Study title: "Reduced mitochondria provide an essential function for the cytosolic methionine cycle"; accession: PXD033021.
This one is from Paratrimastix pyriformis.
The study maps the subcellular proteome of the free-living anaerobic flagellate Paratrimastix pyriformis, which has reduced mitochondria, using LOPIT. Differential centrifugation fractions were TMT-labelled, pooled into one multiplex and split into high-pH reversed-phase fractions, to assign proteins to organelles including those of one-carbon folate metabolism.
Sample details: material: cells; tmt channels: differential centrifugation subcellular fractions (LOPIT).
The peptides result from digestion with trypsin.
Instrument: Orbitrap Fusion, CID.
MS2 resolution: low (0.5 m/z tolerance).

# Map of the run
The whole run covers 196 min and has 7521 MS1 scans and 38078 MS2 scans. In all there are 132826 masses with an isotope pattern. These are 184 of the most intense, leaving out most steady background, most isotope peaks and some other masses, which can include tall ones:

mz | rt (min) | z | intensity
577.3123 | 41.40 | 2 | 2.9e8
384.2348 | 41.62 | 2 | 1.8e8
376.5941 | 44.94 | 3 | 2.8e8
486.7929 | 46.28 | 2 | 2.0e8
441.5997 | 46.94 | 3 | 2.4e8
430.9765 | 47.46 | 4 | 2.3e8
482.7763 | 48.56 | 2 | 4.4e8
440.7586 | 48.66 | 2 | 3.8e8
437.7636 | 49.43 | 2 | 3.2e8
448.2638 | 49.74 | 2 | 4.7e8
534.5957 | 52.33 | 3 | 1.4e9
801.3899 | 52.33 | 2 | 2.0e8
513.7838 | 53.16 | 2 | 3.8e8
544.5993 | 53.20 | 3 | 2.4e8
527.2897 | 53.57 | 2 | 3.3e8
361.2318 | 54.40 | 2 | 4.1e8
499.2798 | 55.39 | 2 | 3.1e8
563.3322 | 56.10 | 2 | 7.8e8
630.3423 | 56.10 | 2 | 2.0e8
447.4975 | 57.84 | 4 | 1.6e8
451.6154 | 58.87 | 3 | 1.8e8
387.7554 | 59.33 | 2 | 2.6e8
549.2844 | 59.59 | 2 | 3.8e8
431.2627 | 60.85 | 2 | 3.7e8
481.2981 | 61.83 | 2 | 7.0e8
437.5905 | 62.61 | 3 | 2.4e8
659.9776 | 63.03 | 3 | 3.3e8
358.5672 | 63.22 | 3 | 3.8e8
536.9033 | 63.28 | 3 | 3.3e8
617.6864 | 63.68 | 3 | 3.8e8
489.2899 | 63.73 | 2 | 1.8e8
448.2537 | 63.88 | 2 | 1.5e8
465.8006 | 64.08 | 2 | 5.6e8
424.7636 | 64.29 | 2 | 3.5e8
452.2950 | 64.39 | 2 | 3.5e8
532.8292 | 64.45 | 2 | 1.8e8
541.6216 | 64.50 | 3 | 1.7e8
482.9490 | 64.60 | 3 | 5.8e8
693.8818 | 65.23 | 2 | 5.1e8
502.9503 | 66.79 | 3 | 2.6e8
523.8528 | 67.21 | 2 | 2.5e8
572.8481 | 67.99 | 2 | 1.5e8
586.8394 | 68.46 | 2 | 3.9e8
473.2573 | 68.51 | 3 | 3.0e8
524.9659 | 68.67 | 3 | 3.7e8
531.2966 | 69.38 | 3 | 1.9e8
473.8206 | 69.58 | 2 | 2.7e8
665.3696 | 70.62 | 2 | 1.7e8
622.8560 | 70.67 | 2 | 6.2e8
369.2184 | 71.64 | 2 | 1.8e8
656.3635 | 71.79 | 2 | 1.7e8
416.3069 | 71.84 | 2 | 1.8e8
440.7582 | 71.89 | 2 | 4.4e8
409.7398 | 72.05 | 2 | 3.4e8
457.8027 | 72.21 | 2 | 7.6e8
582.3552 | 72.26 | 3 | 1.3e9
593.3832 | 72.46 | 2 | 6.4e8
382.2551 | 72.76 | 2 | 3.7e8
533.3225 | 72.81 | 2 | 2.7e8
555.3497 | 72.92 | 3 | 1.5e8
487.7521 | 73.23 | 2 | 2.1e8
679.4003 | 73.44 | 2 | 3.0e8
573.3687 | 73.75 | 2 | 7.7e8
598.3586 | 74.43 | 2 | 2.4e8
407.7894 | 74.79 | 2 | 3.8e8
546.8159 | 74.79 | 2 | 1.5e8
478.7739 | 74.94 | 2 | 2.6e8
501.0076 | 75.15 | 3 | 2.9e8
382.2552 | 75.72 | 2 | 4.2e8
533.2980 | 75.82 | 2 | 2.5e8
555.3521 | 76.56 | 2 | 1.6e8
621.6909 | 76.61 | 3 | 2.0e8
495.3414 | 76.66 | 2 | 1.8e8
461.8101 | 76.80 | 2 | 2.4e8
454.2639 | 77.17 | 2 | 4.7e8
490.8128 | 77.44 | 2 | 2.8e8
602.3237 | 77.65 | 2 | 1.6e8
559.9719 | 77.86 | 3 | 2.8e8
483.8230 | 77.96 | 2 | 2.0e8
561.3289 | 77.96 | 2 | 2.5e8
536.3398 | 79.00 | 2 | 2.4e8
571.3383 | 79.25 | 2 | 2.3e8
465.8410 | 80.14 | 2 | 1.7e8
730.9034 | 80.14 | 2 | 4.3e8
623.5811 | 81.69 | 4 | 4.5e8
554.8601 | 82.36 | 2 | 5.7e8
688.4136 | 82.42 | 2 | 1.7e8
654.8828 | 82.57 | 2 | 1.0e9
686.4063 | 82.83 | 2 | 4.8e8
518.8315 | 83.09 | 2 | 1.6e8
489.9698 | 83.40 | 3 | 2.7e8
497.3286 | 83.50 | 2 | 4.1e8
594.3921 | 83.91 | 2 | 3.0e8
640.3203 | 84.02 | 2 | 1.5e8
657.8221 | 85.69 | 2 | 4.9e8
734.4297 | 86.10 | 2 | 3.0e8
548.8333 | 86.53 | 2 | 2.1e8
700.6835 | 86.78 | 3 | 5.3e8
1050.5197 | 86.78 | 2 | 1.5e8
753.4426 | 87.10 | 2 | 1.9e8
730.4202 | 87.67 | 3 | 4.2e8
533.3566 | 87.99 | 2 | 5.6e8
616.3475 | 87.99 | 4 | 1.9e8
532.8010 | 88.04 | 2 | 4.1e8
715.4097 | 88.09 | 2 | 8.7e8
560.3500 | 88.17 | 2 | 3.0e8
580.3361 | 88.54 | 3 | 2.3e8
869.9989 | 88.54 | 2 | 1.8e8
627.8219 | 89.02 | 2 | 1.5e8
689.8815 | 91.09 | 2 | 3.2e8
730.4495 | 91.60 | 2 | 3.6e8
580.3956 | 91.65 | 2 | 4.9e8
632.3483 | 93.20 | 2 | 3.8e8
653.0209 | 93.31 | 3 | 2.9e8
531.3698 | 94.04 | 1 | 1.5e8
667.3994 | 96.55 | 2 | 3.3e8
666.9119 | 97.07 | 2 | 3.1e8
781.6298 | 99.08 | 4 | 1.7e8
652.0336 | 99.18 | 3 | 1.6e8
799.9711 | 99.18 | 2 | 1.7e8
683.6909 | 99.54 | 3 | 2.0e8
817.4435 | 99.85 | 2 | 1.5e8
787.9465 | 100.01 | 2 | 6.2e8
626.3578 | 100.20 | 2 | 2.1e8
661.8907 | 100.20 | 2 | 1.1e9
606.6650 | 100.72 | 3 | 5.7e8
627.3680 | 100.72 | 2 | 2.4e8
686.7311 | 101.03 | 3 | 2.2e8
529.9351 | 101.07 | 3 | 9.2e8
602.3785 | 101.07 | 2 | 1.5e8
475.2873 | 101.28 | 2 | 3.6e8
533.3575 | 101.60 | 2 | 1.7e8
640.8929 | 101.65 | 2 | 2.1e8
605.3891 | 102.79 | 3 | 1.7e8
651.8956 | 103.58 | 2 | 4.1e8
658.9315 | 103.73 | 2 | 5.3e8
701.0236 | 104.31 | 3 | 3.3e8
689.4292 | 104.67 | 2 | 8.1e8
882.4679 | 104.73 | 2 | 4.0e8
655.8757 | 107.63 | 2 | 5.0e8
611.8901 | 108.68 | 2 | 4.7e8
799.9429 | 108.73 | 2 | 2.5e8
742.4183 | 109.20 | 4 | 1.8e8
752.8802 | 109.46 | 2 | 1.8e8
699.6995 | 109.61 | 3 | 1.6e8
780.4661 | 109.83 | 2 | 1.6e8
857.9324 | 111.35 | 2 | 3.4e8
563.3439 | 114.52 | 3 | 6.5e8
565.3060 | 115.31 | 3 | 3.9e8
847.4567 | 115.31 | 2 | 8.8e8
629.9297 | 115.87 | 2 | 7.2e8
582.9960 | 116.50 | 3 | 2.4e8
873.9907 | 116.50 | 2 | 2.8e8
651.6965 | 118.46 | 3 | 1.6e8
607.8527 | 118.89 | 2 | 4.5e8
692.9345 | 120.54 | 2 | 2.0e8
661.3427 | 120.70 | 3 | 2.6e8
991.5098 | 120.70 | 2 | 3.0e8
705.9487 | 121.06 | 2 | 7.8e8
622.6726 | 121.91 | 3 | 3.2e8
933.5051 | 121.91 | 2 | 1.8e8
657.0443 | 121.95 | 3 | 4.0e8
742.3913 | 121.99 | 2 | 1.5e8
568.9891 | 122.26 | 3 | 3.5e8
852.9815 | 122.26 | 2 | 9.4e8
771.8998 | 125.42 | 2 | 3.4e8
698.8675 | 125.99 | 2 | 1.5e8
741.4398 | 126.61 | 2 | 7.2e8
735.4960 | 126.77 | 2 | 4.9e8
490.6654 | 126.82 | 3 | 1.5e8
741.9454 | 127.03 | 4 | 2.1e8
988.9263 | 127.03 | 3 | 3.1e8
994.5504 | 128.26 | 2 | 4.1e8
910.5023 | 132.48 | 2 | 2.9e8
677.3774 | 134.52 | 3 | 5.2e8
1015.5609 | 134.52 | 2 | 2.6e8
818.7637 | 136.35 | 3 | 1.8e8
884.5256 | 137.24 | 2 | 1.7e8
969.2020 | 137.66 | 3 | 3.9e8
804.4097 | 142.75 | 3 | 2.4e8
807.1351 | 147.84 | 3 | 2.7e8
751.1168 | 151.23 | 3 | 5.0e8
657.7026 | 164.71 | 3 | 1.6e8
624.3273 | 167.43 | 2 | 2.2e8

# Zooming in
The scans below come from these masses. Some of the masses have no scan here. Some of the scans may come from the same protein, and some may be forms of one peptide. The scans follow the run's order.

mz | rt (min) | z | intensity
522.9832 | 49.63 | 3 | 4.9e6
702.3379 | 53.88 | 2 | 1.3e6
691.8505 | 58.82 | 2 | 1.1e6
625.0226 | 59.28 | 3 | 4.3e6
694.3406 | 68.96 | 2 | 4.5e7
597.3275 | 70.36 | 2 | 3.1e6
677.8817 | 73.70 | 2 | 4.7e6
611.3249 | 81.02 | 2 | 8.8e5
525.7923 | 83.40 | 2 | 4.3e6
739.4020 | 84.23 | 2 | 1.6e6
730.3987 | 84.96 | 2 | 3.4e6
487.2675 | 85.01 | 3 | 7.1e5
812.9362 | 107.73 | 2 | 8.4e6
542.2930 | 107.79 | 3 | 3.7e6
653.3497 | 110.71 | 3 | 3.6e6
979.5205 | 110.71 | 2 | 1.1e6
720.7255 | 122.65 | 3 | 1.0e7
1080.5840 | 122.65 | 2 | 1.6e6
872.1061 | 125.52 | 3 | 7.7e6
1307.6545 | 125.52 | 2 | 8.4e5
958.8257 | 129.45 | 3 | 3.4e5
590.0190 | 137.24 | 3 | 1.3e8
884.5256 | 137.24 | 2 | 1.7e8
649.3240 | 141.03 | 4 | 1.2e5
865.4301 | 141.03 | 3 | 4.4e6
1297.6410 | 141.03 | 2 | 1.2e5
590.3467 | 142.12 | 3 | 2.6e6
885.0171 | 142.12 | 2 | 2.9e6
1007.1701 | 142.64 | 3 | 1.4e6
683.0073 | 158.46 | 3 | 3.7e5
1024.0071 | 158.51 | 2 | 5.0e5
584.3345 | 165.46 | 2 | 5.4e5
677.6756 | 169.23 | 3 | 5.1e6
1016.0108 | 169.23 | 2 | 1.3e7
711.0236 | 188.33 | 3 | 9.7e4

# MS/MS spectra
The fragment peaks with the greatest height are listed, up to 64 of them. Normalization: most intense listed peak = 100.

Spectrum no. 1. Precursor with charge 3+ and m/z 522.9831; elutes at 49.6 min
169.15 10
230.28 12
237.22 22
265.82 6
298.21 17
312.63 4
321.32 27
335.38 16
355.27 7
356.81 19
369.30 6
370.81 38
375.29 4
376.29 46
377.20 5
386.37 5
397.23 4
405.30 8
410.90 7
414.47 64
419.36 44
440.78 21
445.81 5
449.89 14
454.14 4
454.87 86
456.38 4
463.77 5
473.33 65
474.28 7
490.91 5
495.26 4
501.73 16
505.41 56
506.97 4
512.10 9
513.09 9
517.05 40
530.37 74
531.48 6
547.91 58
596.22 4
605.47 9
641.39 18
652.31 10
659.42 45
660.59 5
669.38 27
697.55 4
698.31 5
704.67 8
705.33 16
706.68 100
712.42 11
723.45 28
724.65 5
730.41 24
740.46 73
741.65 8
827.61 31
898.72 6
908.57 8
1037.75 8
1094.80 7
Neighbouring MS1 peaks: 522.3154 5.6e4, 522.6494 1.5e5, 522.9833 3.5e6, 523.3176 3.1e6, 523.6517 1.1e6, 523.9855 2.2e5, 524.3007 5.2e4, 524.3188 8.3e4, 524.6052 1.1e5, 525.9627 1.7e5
Interpreted peaks:
376.29: y1+
530.37: y3+
265.82: y3++
659.42: y4+
730.41: y5+
827.61: y6+
414.47: y6++
449.89: y7++
386.37: b1+
669.38: b4+
335.38: b4++
740.46: b5+
370.81: b5++
419.36: b6++
908.57: b7+
454.87: b7++
1037.75: b8+
641.39: y4-H2O+
712.42: y5-H2O+
356.81: y5-H2O++
405.30: y6-H2O++
440.78: y7-H2O++
723.45: b5-NH3+
445.81: b7-H2O++
237.22: b2++ or y2++
473.33: y2+ or b2+
547.91: y9++ or b9++
517.05: precursor-H2O+++
377.20: y1+ iso1
531.48: y3+ iso1
660.59: y4+ iso1
741.65: b5+ iso1
Assignment: (tmt)-RSPVAPAEGPK(tmt) (confidence 0.99)

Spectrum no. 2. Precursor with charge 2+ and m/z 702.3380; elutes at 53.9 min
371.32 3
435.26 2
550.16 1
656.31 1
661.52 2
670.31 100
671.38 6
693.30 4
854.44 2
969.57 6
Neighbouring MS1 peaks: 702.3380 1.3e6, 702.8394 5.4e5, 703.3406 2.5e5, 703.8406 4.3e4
Interpreted peaks:
435.26: y3+
854.44: b6+
969.57: b7+
661.52: y5-H2O+
693.30: precursor-H2O++
Assignment: (tmt)-SYSASEDM(ox)IR (confidence 0.60)

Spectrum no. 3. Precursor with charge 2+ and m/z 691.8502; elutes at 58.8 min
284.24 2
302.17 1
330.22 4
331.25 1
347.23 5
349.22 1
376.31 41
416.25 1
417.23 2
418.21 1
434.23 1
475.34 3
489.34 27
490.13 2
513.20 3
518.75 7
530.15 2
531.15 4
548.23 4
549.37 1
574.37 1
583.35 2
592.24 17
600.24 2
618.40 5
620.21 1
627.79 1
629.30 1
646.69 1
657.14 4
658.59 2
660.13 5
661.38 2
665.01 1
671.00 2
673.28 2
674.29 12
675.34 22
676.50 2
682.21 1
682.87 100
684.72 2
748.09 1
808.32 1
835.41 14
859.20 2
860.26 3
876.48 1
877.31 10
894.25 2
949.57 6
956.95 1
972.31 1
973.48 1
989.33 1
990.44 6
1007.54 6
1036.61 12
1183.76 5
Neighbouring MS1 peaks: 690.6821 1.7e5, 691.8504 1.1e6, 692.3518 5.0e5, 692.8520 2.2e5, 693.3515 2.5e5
Interpreted peaks:
376.31: y1+
489.34: y2+
618.40: y3+
675.34: y4+
835.41: y5+
949.57: y6+
475.34: y6++
1036.61: y7+
518.75: y7++
1183.76: y8+
592.24: y8++
347.23: b3+
548.23: b5+
894.25: b8+
1007.54: b9+
583.35: y8-H2O++
330.22: b3-NH3+
530.15: b5-H2O+
531.15: b5-NH3+
877.31: b8-NH3+
990.44: b9-NH3+
682.87: precursor-H2O++
549.37: b5+ iso1
676.50: y4+ iso1
Assignment: QAFSNC(cam)GEIK(tmt) (confidence 0.99)

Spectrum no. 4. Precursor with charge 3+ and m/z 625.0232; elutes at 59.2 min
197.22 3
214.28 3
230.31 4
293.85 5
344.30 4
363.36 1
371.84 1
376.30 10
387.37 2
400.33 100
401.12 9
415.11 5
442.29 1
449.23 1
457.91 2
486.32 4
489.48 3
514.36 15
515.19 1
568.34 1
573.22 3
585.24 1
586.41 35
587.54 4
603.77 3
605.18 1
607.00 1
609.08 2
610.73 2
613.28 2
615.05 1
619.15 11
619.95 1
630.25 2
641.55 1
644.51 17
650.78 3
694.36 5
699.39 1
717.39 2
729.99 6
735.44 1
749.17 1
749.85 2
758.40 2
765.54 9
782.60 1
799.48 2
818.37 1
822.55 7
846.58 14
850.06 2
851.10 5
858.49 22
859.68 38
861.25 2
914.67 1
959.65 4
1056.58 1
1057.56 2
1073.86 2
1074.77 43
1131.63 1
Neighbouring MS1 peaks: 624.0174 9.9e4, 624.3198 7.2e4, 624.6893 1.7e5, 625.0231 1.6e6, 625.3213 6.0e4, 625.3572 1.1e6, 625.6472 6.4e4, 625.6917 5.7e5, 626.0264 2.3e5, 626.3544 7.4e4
Interpreted peaks:
376.30: y1+
489.48: y2+
586.41: y3+
293.85: y3++
799.48: y5+
400.33: y5++
514.36: y7++
650.78: y10++
694.36: y11++
729.99: y12++
765.54: y13++
344.30: b1+
486.32: b3+
573.22: b4+
717.39: b6+
846.58: b7+
959.65: b8+
1074.77: b9+
644.51: b11++
619.15: precursor-H2O+++
587.54: y3+ iso1
Assignment: (tmt)-NAASGSEIDGRPIK(tmt) (confidence 0.99)

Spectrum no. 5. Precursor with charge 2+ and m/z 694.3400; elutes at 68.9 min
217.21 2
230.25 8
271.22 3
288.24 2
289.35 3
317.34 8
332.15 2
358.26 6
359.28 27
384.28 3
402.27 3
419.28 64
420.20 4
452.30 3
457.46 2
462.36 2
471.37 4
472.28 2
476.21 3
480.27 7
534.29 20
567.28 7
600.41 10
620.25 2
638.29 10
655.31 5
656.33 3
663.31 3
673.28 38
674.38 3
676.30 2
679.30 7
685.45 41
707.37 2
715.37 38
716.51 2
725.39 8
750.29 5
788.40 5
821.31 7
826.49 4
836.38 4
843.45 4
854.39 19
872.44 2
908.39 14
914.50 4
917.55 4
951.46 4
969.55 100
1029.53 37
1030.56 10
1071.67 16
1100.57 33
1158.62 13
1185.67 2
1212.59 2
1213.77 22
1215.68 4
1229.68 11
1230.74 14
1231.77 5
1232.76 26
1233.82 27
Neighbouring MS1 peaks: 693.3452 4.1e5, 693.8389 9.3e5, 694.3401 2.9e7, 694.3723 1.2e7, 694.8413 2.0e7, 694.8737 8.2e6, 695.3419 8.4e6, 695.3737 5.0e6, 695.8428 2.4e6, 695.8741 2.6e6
Interpreted peaks:
288.24: y2+
419.28: y3+
534.29: y4+
663.31: y5+
332.15: y5++
750.29: y6+
821.31: y7+
908.39: y8+
1071.67: y9+
317.34: b1+
480.27: b2+
567.28: b3+
638.29: b4+
725.39: b5+
854.39: b6+
969.55: b7+
1100.57: b8+
1213.77: b9+
271.22: y2-NH3+
462.36: b2-H2O+
620.25: b4-H2O+
707.37: b5-H2O+
836.38: b6-H2O+
951.46: b7-H2O+
289.35: a1+
452.30: a2+
826.49: a6+
1185.67: a9+
685.45: precursor-H2O++
420.20: y3+ iso1
Assignment: (tmt)-SYSASEDMIR (confidence 0.99)

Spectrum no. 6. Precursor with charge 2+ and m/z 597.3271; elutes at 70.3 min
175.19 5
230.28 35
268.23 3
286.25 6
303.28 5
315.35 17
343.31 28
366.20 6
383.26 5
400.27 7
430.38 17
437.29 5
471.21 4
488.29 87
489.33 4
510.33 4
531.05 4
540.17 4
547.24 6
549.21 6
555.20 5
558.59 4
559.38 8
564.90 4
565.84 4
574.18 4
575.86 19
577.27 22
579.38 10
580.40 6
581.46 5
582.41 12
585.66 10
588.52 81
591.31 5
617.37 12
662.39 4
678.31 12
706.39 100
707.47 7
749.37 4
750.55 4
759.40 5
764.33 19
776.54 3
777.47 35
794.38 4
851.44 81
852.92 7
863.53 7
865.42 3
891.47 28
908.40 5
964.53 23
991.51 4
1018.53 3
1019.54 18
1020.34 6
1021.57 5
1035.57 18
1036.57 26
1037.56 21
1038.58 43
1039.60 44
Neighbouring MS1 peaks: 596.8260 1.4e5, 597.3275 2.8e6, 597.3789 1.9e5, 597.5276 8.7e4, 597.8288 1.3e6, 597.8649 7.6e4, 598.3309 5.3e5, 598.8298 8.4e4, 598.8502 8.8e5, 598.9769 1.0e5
Interpreted peaks:
175.19: y1+
303.28: y2+
488.29: y4+
617.37: y5+
764.33: y6+
851.44: y7+
343.31: b1+
430.38: b2+
577.27: b3+
706.39: b4+
777.47: b5+
891.47: b6+
1019.54: b7+
286.25: y2-NH3+
400.27: y3-NH3+
471.21: y4-NH3+
559.38: b3-H2O+
759.40: b5-H2O+
315.35: a1+
863.53: a6+
588.52: precursor-H2O++
489.33: y4+ iso1
707.47: b4+ iso1
Assignment: (tmt)-LSFEANQR (confidence 0.99)

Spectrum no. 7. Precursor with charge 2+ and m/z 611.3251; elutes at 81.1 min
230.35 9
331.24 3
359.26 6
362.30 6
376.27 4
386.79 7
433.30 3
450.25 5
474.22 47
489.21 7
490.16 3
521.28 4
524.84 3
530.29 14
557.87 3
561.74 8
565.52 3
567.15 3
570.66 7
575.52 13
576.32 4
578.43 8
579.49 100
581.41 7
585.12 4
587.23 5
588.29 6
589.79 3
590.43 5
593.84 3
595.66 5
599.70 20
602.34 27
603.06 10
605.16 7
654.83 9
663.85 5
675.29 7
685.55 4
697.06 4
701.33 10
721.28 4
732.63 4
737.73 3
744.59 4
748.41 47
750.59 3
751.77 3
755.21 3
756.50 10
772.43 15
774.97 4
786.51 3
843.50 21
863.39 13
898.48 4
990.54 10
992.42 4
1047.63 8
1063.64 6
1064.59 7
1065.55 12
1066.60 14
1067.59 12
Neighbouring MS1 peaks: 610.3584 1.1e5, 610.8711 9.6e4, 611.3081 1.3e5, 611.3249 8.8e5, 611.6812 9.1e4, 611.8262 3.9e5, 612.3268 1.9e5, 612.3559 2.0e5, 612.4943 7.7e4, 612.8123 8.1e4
Interpreted peaks:
450.25: y4+
521.28: y5+
748.41: y7+
863.39: y8+
359.26: b1+
474.22: b2+
701.33: b4+
772.43: b5+
843.50: b6+
990.54: b7+
1047.63: b8+
433.30: y4-NH3+
331.24: a1+
602.34: precursor-H2O++
Assignment: (tmt)-EDLNAAFGR (confidence 0.99)

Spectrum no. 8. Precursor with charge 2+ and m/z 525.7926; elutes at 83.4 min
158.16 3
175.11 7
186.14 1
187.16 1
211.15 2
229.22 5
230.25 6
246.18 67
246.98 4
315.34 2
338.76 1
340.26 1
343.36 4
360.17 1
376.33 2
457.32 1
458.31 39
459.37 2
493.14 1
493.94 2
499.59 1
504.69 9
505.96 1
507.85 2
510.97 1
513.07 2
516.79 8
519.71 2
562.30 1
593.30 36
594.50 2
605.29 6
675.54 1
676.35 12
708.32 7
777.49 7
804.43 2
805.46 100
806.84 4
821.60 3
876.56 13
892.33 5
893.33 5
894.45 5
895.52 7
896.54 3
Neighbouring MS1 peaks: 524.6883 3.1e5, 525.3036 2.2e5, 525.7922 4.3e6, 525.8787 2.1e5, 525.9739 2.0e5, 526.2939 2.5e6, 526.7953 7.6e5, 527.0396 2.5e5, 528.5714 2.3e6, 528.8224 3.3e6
Interpreted peaks:
175.11: y1+
246.18: y2+
593.30: y5+
708.32: y6+
343.36: b1+
458.31: b2+
605.29: b3+
676.35: b4+
805.46: b5+
876.56: b6+
158.16: y1-NH3+
229.22: y2-NH3+
777.49: a5+
516.79: precursor-H2O++
459.37: b2+ iso1
594.50: y5+ iso1
Assignment: (tmt)-LDFAEAR (confidence 0.99)

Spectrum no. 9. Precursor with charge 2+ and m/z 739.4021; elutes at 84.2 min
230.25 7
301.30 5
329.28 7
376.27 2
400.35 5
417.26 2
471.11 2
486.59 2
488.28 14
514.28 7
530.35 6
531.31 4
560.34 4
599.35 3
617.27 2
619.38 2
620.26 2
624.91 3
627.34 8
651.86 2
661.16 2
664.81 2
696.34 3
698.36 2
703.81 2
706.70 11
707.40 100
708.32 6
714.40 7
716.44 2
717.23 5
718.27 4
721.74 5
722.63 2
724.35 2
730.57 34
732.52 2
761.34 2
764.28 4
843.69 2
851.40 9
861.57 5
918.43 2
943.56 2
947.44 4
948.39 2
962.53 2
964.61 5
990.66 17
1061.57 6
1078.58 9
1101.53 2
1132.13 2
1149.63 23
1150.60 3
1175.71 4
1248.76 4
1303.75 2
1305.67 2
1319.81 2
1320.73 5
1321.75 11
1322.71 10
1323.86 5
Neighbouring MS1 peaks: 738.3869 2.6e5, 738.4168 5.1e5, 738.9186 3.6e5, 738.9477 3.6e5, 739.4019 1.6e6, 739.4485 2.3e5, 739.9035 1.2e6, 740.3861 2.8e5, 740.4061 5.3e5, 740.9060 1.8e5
Compared with scan 6, the neutral mass is about 284.15 Da heavier. Recurring here: scan 6's y4+, y5+ and y7+. Shifted by that mass: that scan's b1+ to 627.34 (b4+ here), b2+ to 714.40 (b5+ here), b3+ to 861.57 (b6+ here), b4+ to 990.66 (b7+ here), b6+ to 1175.71 (b9+ here).
Interpreted peaks:
417.26: y3+
488.28: y4+
617.27: y5+
851.40: y7+
964.61: y8+
1078.58: y9+
1149.63: y10+
329.28: b1+
400.35: b2+
514.28: b3+
627.34: b4+
714.40: b5+
861.57: b6+
990.66: b7+
1175.71: b9+
1303.75: b10+
947.44: y8-NH3+
301.30: a1+
730.57: precursor-H2O++
948.39: y8-NH3+ iso1
1150.60: y10+ iso1
Assignment: (tmt)-VANLSFEANQR (confidence 0.99)

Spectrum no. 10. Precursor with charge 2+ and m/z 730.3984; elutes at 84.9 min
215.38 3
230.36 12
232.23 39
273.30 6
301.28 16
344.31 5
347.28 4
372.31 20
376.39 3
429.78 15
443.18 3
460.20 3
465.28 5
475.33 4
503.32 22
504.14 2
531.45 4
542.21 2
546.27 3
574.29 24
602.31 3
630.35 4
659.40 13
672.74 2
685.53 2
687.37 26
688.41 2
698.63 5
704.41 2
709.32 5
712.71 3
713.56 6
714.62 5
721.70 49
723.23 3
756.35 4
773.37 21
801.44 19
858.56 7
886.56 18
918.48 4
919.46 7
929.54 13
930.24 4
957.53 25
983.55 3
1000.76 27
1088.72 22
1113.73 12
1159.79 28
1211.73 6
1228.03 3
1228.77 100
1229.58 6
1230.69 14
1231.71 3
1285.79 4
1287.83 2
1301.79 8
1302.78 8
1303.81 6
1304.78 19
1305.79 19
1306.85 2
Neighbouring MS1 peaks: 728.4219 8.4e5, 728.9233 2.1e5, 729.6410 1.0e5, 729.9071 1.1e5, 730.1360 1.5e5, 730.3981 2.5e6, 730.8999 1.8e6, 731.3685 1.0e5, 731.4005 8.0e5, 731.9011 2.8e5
Interpreted peaks:
232.23: y2+
347.28: y3+
460.20: y4+
531.45: y5+
602.31: y6+
659.40: y7+
773.37: y8+
886.56: y9+
957.53: y10+
1088.72: y11+
1159.79: y12+
301.28: b1+
372.31: b2+
503.32: b3+
574.29: b4+
687.37: b5+
801.44: b6+
858.56: b7+
929.54: b8+
1000.76: b9+
1113.73: b10+
1228.77: b11+
1285.79: b12+
756.35: y8-NH3+
983.55: b9-NH3+
1211.73: b11-NH3+
273.30: a1+
344.31: a2+
475.33: a3+
721.70: precursor-H2O++
504.14: b3+ iso1
688.41: b5+ iso1
1229.58: b11+ iso1
Assignment: (tmt)-AAMALNGAAIDGR (confidence 0.99)

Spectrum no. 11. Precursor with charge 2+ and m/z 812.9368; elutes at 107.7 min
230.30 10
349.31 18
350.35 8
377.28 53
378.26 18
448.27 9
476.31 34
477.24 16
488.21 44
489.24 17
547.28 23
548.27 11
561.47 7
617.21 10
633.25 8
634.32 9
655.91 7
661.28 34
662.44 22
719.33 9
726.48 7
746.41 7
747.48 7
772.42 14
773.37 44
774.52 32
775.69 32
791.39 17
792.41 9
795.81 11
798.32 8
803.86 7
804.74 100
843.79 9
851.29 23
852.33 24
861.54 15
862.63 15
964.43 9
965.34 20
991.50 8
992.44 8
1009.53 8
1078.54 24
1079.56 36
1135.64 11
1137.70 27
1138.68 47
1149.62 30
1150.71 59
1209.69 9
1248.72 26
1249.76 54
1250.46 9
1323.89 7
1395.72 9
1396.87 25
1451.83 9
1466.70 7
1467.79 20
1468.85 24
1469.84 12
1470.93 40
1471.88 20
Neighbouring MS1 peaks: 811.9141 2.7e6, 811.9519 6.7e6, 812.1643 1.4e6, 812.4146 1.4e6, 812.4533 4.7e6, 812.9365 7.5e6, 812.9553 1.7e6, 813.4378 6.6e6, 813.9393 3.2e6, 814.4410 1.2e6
Against scan 9, this peptide measures about 147.07 Da heavier. Recurring here: scan 9's y4+, y5+, y7+, y8+, y9+ and y10+. Moved by the same mass: scan 9's b1+ to 476.31 (b2+ here), b2+ to 547.28 (b3+ here), b3+ to 661.28 (b4+ here), b5+ to 861.54 (b6+ here), b7+ to 1137.70 (b8+ here).
Interpreted peaks:
488.21: y4+
617.21: y5+
851.29: y7+
964.43: y8+
1078.54: y9+
1149.62: y10+
1248.72: y11+
377.28: b1+
476.31: b2+
547.28: b3+
661.28: b4+
861.54: b6+
1137.70: b8+
991.50: b7-NH3+
349.31: a1+
448.27: a2+
803.86: precursor-H2O++
378.26: b1+ iso1
489.24: y4+ iso1
548.27: b3+ iso1
Assignment: (tmt)-FVANLSFEANQR (confidence 0.99)

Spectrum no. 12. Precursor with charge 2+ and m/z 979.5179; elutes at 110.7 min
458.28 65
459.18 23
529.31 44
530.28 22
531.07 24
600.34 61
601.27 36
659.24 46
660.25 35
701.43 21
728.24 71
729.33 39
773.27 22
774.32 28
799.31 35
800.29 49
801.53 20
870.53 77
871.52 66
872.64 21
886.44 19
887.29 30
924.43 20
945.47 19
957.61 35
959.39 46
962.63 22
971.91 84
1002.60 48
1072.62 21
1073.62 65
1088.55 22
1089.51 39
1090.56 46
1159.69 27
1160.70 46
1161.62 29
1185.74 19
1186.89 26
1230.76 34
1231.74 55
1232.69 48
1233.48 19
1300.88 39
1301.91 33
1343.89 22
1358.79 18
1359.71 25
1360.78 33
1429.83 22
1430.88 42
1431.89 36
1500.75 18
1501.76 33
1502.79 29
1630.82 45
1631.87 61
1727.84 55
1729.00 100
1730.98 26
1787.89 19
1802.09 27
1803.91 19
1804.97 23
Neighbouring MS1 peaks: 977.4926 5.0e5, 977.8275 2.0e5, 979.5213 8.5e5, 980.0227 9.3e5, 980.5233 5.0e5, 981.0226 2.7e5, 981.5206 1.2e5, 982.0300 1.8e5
Against scan 10, the neutral mass is about 498.24 Da heavier. Shared peaks include scan 10's y7+, y8+, y9+, y10+, y11+ and y12+. Moved by the same mass: that scan's b1+ to 799.31 (b6+ here), b2+ to 870.53 (b7+ here), b4+ to 1072.62 (b9+ here), b5+ to 1185.74 (b10+ here).
Interpreted peaks:
659.24: y7+
773.27: y8+
886.44: y9+
957.61: y10+
1088.55: y11+
1159.69: y12+
1230.76: y13+
1358.79: y14+
1429.83: y15+
1500.75: y16+
458.28: b2+
529.31: b3+
600.34: b4+
799.31: b6+
870.53: b7+
1072.62: b9+
1185.74: b10+
459.18: b2+ iso1
Assignment: (tmt)-VEAAQAAMALNGAAIDGR (confidence 0.99)

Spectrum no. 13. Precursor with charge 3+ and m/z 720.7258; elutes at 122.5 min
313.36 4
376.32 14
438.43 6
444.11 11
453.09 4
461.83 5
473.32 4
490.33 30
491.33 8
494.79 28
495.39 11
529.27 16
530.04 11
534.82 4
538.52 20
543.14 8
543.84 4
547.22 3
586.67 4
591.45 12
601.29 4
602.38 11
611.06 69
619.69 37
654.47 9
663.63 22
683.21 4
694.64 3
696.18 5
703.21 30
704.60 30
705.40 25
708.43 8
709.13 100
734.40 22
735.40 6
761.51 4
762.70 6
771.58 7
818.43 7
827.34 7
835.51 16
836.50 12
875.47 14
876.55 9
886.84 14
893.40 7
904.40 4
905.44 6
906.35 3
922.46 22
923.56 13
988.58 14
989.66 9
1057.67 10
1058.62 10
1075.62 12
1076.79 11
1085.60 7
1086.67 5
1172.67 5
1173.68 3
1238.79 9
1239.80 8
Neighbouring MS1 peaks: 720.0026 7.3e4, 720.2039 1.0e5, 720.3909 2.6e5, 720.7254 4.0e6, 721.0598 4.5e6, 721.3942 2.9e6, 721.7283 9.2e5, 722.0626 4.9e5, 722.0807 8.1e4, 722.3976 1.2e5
Interpreted peaks:
376.32: y1+
490.33: y2+
734.40: y4+
835.51: y5+
922.46: y6+
461.83: y6++
1085.60: y7+
543.14: y7++
1172.67: y8+
591.45: b3+
704.60: b4+
761.51: b5+
875.47: b6+
988.58: b7+
494.79: b7++
1075.62: b8+
538.52: b8++
1238.79: b9+
619.69: b9++
663.63: b10++
771.58: b12++
473.32: y2-NH3+
601.29: y3-H2O+
602.38: y3-NH3+
818.43: y5-NH3+
904.40: y6-H2O+
905.44: y6-NH3+
1057.67: b8-H2O+
1058.62: b8-NH3+
529.27: b8-H2O++
611.06: b9-H2O++
654.47: b10-H2O++
491.33: y2+ iso1
735.40: y4+ iso1
876.55: b6+ iso1
906.35: y6-NH3+ iso1
923.56: y6+ iso1
989.66: b7+ iso1
1086.67: y7+ iso1
1173.68: y8+ iso1
1239.80: b9+ iso1
Assignment: (tmt)-TLFIGNLSYSTDENK(tmt) (confidence 0.99)

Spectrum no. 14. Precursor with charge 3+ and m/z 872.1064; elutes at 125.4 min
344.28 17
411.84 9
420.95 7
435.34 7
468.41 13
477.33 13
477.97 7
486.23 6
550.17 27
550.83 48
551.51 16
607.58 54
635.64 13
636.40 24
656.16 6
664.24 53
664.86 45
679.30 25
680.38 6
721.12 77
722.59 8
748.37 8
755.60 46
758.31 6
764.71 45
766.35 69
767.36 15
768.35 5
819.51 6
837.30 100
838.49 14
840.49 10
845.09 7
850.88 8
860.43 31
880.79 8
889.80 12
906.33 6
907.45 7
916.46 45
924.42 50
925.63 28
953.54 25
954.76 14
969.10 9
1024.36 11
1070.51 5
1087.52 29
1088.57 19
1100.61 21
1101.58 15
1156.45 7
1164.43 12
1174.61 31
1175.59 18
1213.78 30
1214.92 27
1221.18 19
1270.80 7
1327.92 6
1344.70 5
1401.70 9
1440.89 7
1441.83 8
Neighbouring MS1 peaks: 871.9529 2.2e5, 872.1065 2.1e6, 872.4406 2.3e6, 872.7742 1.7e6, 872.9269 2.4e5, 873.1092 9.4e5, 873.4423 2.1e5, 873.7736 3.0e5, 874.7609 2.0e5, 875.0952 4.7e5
Interpreted peaks:
435.34: y3+
550.17: y4+
679.30: y5+
766.35: y6+
837.30: y7+
924.42: y8+
1087.52: y9+
1174.61: y10+
1344.70: y12+
1401.70: y13+
344.28: b1+
840.49: b6+
953.54: b7+
477.33: b7++
1100.61: b8+
550.83: b8++
1213.78: b9+
607.58: b9++
1270.80: b10+
1327.92: b11+
664.24: b11++
1440.89: b12+
721.12: b12++
764.71: b13++
889.80: b15++
1164.43: b20++
748.37: y6-H2O+
819.51: y7-H2O+
906.33: y8-H2O+
907.45: y8-NH3+
1070.51: y9-NH3+
1156.45: y10-H2O+
755.60: b13-H2O++
680.38: y5+ iso1
767.36: y6+ iso1
838.49: y7+ iso1
1088.57: y9+ iso1
1101.58: b8+ iso1
1175.59: y10+ iso1
1214.92: b9+ iso1
1441.83: b12+ iso1
Assignment: (tmt)-NPPSNTLFIGGLSYSASEDM(ox)IR (confidence 0.99)

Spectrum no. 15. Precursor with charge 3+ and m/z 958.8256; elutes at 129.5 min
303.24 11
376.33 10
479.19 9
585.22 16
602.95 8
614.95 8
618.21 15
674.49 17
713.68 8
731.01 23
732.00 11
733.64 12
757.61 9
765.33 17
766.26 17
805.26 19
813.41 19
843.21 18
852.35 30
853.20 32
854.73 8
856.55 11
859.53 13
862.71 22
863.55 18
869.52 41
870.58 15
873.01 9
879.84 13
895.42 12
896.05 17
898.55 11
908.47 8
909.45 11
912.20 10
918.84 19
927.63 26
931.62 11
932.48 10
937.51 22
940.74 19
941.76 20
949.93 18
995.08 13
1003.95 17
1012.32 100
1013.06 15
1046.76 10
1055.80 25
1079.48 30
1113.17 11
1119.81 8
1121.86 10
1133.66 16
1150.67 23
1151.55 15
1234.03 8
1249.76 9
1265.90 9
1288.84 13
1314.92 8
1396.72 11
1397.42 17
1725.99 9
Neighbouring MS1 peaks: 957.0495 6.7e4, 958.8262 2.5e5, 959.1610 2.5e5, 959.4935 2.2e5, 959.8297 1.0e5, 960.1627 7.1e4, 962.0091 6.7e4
Interpreted peaks:
303.24: y2+
618.21: y5+
765.33: y6+
852.35: y7+
1079.48: y9+
1249.76: y11+
1396.72: y12+
869.52: b6+
1150.67: b9+
813.41: b13++
898.55: b15++
1012.32: b17++
1055.80: b18++
731.01: b12-H2O++
1046.76: b18-H2O++
870.58: b6+ iso1
1151.55: b9+ iso1
Assignment: (tmt)-SPQVNNPPSNTLFVANLSFEAN(deam)QR (confidence 0.70); or (tmt)-SPQVNNPPSNTLFVANLSFEANQ(deam)R (confidence 0.15)

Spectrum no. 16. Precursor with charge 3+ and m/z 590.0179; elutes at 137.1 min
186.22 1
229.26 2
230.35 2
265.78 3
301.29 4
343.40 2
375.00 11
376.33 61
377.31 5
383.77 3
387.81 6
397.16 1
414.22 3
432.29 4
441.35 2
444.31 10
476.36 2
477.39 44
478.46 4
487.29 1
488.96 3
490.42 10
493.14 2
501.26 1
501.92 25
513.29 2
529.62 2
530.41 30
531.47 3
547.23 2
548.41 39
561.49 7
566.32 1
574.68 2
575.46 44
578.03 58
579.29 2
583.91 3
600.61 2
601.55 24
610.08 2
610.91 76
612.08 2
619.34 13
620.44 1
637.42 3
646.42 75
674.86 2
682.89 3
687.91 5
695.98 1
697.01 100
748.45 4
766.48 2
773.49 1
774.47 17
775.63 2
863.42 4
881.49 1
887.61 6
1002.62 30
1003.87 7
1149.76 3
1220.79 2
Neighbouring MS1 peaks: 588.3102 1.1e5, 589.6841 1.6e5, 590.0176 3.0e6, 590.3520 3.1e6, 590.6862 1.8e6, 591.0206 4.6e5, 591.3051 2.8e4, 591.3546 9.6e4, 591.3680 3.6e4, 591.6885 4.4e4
Interpreted peaks:
376.33: y1+
477.39: y2+
548.41: y3+
619.34: y4+
766.48: y5+
383.77: y5++
881.49: y6+
441.35: y6++
490.42: b2+
774.47: b5+
887.61: b6+
444.31: b6++
1002.62: b7+
501.92: b7++
1149.76: b8+
575.46: b8++
1220.79: b9+
610.91: b9++
697.01: b11++
530.41: y3-H2O+
748.45: y5-H2O+
432.29: y6-H2O++
488.96: y7-H2O++
637.42: b10-H2O++
687.91: b11-H2O++
561.49: a3+
601.55: y4-H2O+ or b9-H2O++
646.42: b4+ or b10++
377.31: y1+ iso1
478.46: y2+ iso1
620.44: y4+ iso1
775.63: b5+ iso1
Assignment: (tmt)-LFVGQLDFAATK(tmt) (confidence 0.99)

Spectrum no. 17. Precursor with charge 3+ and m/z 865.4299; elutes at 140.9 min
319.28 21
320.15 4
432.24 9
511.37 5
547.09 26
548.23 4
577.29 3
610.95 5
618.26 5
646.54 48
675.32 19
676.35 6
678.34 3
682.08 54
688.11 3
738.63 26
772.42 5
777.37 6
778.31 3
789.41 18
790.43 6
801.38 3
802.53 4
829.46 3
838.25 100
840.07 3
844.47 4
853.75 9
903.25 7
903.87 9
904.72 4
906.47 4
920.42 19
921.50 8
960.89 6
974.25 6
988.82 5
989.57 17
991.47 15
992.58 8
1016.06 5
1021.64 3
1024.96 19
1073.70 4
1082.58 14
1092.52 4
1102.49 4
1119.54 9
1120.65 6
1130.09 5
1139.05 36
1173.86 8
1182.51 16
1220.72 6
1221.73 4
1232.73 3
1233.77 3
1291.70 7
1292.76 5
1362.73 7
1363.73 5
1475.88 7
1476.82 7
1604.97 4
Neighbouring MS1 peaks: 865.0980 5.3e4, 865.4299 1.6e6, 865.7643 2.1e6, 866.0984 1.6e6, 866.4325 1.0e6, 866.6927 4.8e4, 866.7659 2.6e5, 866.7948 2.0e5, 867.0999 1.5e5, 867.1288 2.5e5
Interpreted peaks:
319.28: y3+
432.24: y4+
618.26: y6+
675.32: y7+
789.41: y8+
920.42: y9+
991.47: y10+
1119.54: y11+
1232.73: y12+
688.11: y14++
577.29: b3+
678.34: b4+
777.37: b5+
906.47: b6+
1021.64: b7+
1092.52: b8+
1220.72: b9+
1291.70: b10+
646.54: b10++
1362.73: b11+
682.08: b11++
1475.88: b12+
738.63: b12++
802.53: b13++
838.25: b14++
903.87: b15++
1024.96: b18++
1139.05: b20++
1182.51: b21++
772.42: y8-NH3+
1102.49: y11-NH3+
676.35: y7+ iso1
778.31: b5+ iso1
790.43: y8+ iso1
921.50: y9+ iso1
992.58: y10+ iso1
1120.65: y11+ iso1
1221.73: b9+ iso1
1233.77: y12+ iso1
1292.76: b10+ iso1
1363.73: b11+ iso1
1476.82: b12+ iso1
Assignment: (tmt)-EFATVEDAQAALQAMNGADISGR (confidence 0.99)

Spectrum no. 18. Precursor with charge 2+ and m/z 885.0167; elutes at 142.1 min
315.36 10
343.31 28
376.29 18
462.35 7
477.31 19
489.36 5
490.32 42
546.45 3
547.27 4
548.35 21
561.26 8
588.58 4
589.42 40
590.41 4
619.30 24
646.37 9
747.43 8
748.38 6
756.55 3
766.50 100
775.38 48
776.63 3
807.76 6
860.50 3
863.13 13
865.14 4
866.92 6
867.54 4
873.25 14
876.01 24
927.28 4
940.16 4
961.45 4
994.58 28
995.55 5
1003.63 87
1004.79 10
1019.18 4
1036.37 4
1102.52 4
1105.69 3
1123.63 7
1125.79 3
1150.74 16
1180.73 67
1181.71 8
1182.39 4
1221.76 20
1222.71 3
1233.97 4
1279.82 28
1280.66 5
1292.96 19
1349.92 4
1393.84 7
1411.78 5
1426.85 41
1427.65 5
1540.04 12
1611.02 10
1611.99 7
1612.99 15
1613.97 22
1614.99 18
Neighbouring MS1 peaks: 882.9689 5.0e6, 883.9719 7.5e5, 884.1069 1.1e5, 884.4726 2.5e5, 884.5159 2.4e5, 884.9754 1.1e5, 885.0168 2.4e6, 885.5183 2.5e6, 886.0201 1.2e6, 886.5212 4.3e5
Against scan 16, this peptide measures about 0.99 Da heavier. Recurring here: that scan's b2+, y1+, y2+, y3+, y4+ and y5+.
Interpreted peaks:
376.29: y1+
477.31: y2+
548.35: y3+
619.30: y4+
766.50: y5+
994.58: y7+
1123.63: y8+
1180.73: y9+
1279.82: y10+
1426.85: y11+
343.31: b1+
490.32: b2+
589.42: b3+
646.37: b4+
775.38: b5+
1003.63: b7+
1150.74: b8+
1221.76: b9+
1393.84: b11+
1105.69: y8-H2O+
315.36: a1+
462.35: a2+
747.43: a5+
860.50: a6+
876.01: precursor-H2O++
590.41: b3+ iso1
995.55: y7+ iso1
1004.79: b7+ iso1
1181.71: y9+ iso1
1222.71: b9+ iso1
1280.66: y10+ iso1
1427.65: y11+ iso1
Assignment: (tmt)-LFVGQ(deam)LDFAATK(tmt) (confidence 0.99)

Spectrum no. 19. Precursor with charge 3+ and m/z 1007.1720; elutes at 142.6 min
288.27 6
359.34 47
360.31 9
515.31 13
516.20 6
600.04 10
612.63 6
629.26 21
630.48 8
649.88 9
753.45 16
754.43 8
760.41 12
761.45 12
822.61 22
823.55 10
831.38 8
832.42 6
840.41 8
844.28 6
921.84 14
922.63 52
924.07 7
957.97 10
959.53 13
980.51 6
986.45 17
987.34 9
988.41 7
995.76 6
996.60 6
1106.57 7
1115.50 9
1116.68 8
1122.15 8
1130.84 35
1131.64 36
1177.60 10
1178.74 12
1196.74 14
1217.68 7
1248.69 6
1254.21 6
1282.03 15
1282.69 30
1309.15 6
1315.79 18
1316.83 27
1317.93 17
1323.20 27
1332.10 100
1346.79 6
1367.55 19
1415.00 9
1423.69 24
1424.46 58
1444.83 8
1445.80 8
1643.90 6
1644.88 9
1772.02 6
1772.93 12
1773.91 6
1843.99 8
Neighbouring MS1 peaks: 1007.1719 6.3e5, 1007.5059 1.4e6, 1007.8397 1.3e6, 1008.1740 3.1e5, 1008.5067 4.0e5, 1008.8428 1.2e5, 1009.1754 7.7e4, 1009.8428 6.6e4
Interpreted peaks:
288.27: y2+
359.34: y3+
515.31: y5+
629.26: y6+
760.41: y7+
831.38: y8+
959.53: y9+
1106.57: y10+
1177.60: y11+
1248.69: y12+
1367.55: y25++
753.45: b5+
840.41: b6+
1115.50: b8+
1315.79: b10+
1444.83: b11+
1643.90: b13+
822.61: b13++
1772.02: b14+
921.84: b15++
957.97: b16++
1130.84: b19++
1282.03: b22++
1423.69: b25++
360.31: y3+ iso1
754.43: b5+ iso1
1445.80: b11+ iso1
Assignment: (tmt)-GFGYVSFQTVEQAQAAM(ox)QAMNGVAIR (confidence 0.99)

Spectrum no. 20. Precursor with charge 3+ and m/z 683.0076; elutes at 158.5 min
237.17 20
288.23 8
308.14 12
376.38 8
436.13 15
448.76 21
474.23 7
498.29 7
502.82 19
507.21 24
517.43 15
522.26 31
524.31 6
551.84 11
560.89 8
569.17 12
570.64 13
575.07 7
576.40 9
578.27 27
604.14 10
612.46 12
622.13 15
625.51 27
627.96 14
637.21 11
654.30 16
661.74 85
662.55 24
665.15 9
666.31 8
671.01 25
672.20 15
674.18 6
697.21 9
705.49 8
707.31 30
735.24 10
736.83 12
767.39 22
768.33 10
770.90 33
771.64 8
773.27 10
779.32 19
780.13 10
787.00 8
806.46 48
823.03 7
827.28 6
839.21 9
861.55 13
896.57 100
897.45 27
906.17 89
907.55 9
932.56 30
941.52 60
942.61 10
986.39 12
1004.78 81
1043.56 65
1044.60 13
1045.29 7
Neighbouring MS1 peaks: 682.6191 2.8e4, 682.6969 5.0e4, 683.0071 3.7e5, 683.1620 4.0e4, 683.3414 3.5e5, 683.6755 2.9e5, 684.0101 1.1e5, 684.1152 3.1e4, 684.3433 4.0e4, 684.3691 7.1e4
Interpreted peaks:
237.17: y2+
308.14: y3+
436.13: y4+
507.21: y5+
578.27: y6+
707.31: y7+
907.55: y9+
654.30: b4+
767.39: b5+
896.57: b6+
1043.56: b7+
671.01: b10++
735.24: b11++
770.90: b12++
906.17: b15++
941.52: b16++
612.46: b9-H2O++
661.74: b10-H2O++
861.55: b14-H2O++
932.56: b16-H2O++
806.46: y8+ or b13++
768.33: b5+ iso1
897.45: b6+ iso1
1044.60: b7+ iso1
Assignment: (tmt)-GFGYIEFPTVEAAQAAM(ox) (confidence 0.99)

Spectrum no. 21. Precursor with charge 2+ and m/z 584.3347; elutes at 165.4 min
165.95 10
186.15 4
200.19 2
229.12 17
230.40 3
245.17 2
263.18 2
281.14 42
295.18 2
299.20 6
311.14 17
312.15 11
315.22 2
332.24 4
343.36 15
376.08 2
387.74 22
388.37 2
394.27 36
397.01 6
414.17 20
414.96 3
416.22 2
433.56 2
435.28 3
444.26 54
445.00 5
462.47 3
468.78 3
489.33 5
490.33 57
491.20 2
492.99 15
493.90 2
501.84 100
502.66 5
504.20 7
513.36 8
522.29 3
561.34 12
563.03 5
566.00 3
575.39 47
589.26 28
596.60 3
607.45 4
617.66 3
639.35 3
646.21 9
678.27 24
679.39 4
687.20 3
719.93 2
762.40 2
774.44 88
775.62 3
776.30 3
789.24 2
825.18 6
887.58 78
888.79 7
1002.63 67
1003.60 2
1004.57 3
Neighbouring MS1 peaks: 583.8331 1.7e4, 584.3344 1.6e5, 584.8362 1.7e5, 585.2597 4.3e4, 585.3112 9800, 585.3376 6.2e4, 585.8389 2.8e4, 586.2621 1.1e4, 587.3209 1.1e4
Against scan 16, the neutral mass is about 600.38 Da lighter. The peaks in common include that scan's b2+, b5+, b6+ and b7+. Shifted by that mass: that scan's y5+ to 165.95 (y1+ here), y6+ to 281.14 (y2+ here).
Interpreted peaks:
165.95: y1+
281.14: y2+
394.27: y3+
522.29: y4+
678.27: y6+
343.36: b1+
490.33: b2+
589.26: b3+
646.21: b4+
774.44: b5+
887.58: b6+
1002.63: b7+
263.18: y2-H2O+
376.08: y3-H2O+
504.20: y4-H2O+
315.22: a1+
561.34: a3+
575.39: precursor-H2O++
491.20: b2+ iso1
679.39: y6+ iso1
775.62: b5+ iso1
1003.60: b7+ iso1
Assignment: (tmt)-LFVGQLDF (confidence 0.99)

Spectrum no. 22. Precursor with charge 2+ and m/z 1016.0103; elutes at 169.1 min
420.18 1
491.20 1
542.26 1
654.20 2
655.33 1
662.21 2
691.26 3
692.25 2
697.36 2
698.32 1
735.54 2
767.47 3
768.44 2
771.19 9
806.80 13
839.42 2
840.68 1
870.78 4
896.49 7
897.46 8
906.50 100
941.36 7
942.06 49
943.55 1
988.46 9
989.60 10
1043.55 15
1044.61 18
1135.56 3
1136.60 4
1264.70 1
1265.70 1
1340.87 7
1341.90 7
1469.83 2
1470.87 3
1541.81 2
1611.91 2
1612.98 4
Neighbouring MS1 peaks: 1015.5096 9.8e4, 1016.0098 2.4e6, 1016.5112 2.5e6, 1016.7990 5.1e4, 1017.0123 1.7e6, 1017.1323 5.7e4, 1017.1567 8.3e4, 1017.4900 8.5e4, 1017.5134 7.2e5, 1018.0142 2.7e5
Against scan 20, the neutral mass is about 15.99 Da lighter. Recurring here: scan 20's b5+, b6+ and b7+. Moved by the same mass: that scan's y4+ to 420.18, y7+ to 691.26.
Interpreted peaks:
420.18: y4+
691.26: y7+
988.46: y10+
1135.56: y11+
767.47: b5+
896.49: b6+
1043.55: b7+
1340.87: b10+
1469.83: b11+
1611.91: b13+
692.25: y7+ iso1
768.44: b5+ iso1
Assignment: (tmt)-GFGYIEFPTVEAAQAAM (confidence 0.90)

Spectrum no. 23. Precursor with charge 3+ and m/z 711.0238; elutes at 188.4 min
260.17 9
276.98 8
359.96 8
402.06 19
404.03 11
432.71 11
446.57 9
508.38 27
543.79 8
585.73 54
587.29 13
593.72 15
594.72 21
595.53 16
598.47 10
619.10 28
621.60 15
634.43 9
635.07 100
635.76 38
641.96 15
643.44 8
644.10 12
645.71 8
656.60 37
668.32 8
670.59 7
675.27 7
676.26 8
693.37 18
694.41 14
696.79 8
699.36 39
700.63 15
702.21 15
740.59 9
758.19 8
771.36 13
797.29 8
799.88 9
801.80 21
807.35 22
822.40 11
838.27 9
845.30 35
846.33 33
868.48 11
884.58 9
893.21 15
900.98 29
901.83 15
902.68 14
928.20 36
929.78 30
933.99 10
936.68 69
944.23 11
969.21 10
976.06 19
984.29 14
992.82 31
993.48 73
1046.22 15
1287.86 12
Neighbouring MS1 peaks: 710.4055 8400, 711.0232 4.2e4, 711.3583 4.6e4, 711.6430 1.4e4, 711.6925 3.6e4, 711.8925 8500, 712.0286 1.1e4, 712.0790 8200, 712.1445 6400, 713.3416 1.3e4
Interpreted peaks:
260.17: y2+
402.06: y4+
845.30: y8+
668.32: b4+
868.48: b6+
543.79: b8++
594.72: b9++
644.10: b10++
801.80: b13++
900.98: b15++
936.68: b16++
993.48: b17++
635.07: b10-H2O++
699.36: b11-H2O++ or y7-NH3+
Assignment: (tmt)-GFAYAEFATVEDAQAALQ (confidence 0.90)

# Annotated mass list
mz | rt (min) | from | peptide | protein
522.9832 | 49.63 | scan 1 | (tmt)-RSPVAPAEGPK(tmt) | Nucleolin S homeolog (A0ABQ8UBH7)
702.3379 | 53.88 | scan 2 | (tmt)-SYSASEDM(ox)IR (uncertain) | Nucleolin S homeolog (A0ABQ8UBH7), if the peptide is right
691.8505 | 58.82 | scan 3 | QAFSNC(cam)GEIK(tmt) | Nucleolin S homeolog (A0ABQ8UBH7)
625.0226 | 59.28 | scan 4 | (tmt)-NAASGSEIDGRPIK(tmt) | Nucleolin S homeolog (A0ABQ8UBH7)
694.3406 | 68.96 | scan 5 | (tmt)-SYSASEDMIR | Nucleolin S homeolog (A0ABQ8UBH7)
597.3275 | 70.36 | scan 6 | (tmt)-LSFEANQR | Nucleolin S homeolog (A0ABQ8UBH7)
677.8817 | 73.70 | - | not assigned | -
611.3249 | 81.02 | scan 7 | (tmt)-EDLNAAFGR | Nucleolin S homeolog (A0ABQ8UBH7)
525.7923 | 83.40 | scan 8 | (tmt)-LDFAEAR | Nucleolin S homeolog (A0ABQ8UBH7)
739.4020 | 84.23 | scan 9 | (tmt)-VANLSFEANQR | Nucleolin S homeolog (A0ABQ8UBH7)
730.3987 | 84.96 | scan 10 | (tmt)-AAMALNGAAIDGR | Nucleolin S homeolog (A0ABQ8UBH7)
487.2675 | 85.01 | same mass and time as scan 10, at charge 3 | (tmt)-AAMALNGAAIDGR | Nucleolin S homeolog (A0ABQ8UBH7)
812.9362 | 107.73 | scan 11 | (tmt)-FVANLSFEANQR | Nucleolin S homeolog (A0ABQ8UBH7)
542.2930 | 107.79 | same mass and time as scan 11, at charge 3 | (tmt)-FVANLSFEANQR | Nucleolin S homeolog (A0ABQ8UBH7)
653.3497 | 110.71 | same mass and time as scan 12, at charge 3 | (tmt)-VEAAQAAMALNGAAIDGR | Nucleolin S homeolog (A0ABQ8UBH7)
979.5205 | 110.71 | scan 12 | (tmt)-VEAAQAAMALNGAAIDGR | Nucleolin S homeolog (A0ABQ8UBH7)
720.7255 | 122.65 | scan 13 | (tmt)-TLFIGNLSYSTDENK(tmt) | Nucleolin S homeolog (A0ABQ8UBH7)
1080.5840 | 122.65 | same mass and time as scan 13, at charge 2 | (tmt)-TLFIGNLSYSTDENK(tmt) | Nucleolin S homeolog (A0ABQ8UBH7)
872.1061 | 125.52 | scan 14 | (tmt)-NPPSNTLFIGGLSYSASEDM(ox)IR | Nucleolin S homeolog (A0ABQ8UBH7)
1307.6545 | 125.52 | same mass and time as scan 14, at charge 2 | (tmt)-NPPSNTLFIGGLSYSASEDM(ox)IR | Nucleolin S homeolog (A0ABQ8UBH7)
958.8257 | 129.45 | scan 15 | (tmt)-SPQVNNPPSNTLFVANLSFEAN(deam)QR (site uncertain) | Nucleolin S homeolog (A0ABQ8UBH7)
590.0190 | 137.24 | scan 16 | (tmt)-LFVGQLDFAATK(tmt) | Nucleolin S homeolog (A0ABQ8UBH7)
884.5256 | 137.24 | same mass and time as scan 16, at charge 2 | (tmt)-LFVGQLDFAATK(tmt) | Nucleolin S homeolog (A0ABQ8UBH7)
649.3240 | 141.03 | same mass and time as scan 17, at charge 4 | (tmt)-EFATVEDAQAALQAMNGADISGR | Nucleolin S homeolog (A0ABQ8UBH7)
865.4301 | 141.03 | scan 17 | (tmt)-EFATVEDAQAALQAMNGADISGR | Nucleolin S homeolog (A0ABQ8UBH7)
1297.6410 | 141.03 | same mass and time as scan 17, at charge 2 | (tmt)-EFATVEDAQAALQAMNGADISGR | Nucleolin S homeolog (A0ABQ8UBH7)
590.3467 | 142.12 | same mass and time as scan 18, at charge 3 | (tmt)-LFVGQ(deam)LDFAATK(tmt) | Nucleolin S homeolog (A0ABQ8UBH7)
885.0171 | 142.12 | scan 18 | (tmt)-LFVGQ(deam)LDFAATK(tmt) | Nucleolin S homeolog (A0ABQ8UBH7)
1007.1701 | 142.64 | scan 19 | (tmt)-GFGYVSFQTVEQAQAAM(ox)QAMNGVAIR | Nucleolin S homeolog (A0ABQ8UBH7)
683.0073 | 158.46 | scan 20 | (tmt)-GFGYIEFPTVEAAQAAM(ox) | Nucleolin S homeolog (A0ABQ8UBH7)
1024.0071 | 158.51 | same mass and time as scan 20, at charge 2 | (tmt)-GFGYIEFPTVEAAQAAM(ox) | Nucleolin S homeolog (A0ABQ8UBH7)
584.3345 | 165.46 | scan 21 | (tmt)-LFVGQLDF | Nucleolin S homeolog (A0ABQ8UBH7)
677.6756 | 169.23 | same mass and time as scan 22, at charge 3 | (tmt)-GFGYIEFPTVEAAQAAM | Nucleolin S homeolog (A0ABQ8UBH7)
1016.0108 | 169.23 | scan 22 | (tmt)-GFGYIEFPTVEAAQAAM | Nucleolin S homeolog (A0ABQ8UBH7)
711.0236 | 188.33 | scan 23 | (tmt)-GFAYAEFATVEDAQAALQ | Nucleolin S homeolog (A0ABQ8UBH7)

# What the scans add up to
- Scans 1, 3, 4, 5, 6, 7, 8, 9, 10, 11, 12, 13, 14, 15, 16, 17, 18, 19, 20, 21, 22 and 23: 20 peptides of Nucleolin S homeolog (PAPYR_8034, A0ABQ8UBH7). These scans cover residues 173-187, 226-239, 253-276, 303-330, 354-385, 399-425, 429-435, 441-451, 458-478 and 498-523 of its 562 residues. Scan 2 may belong here too.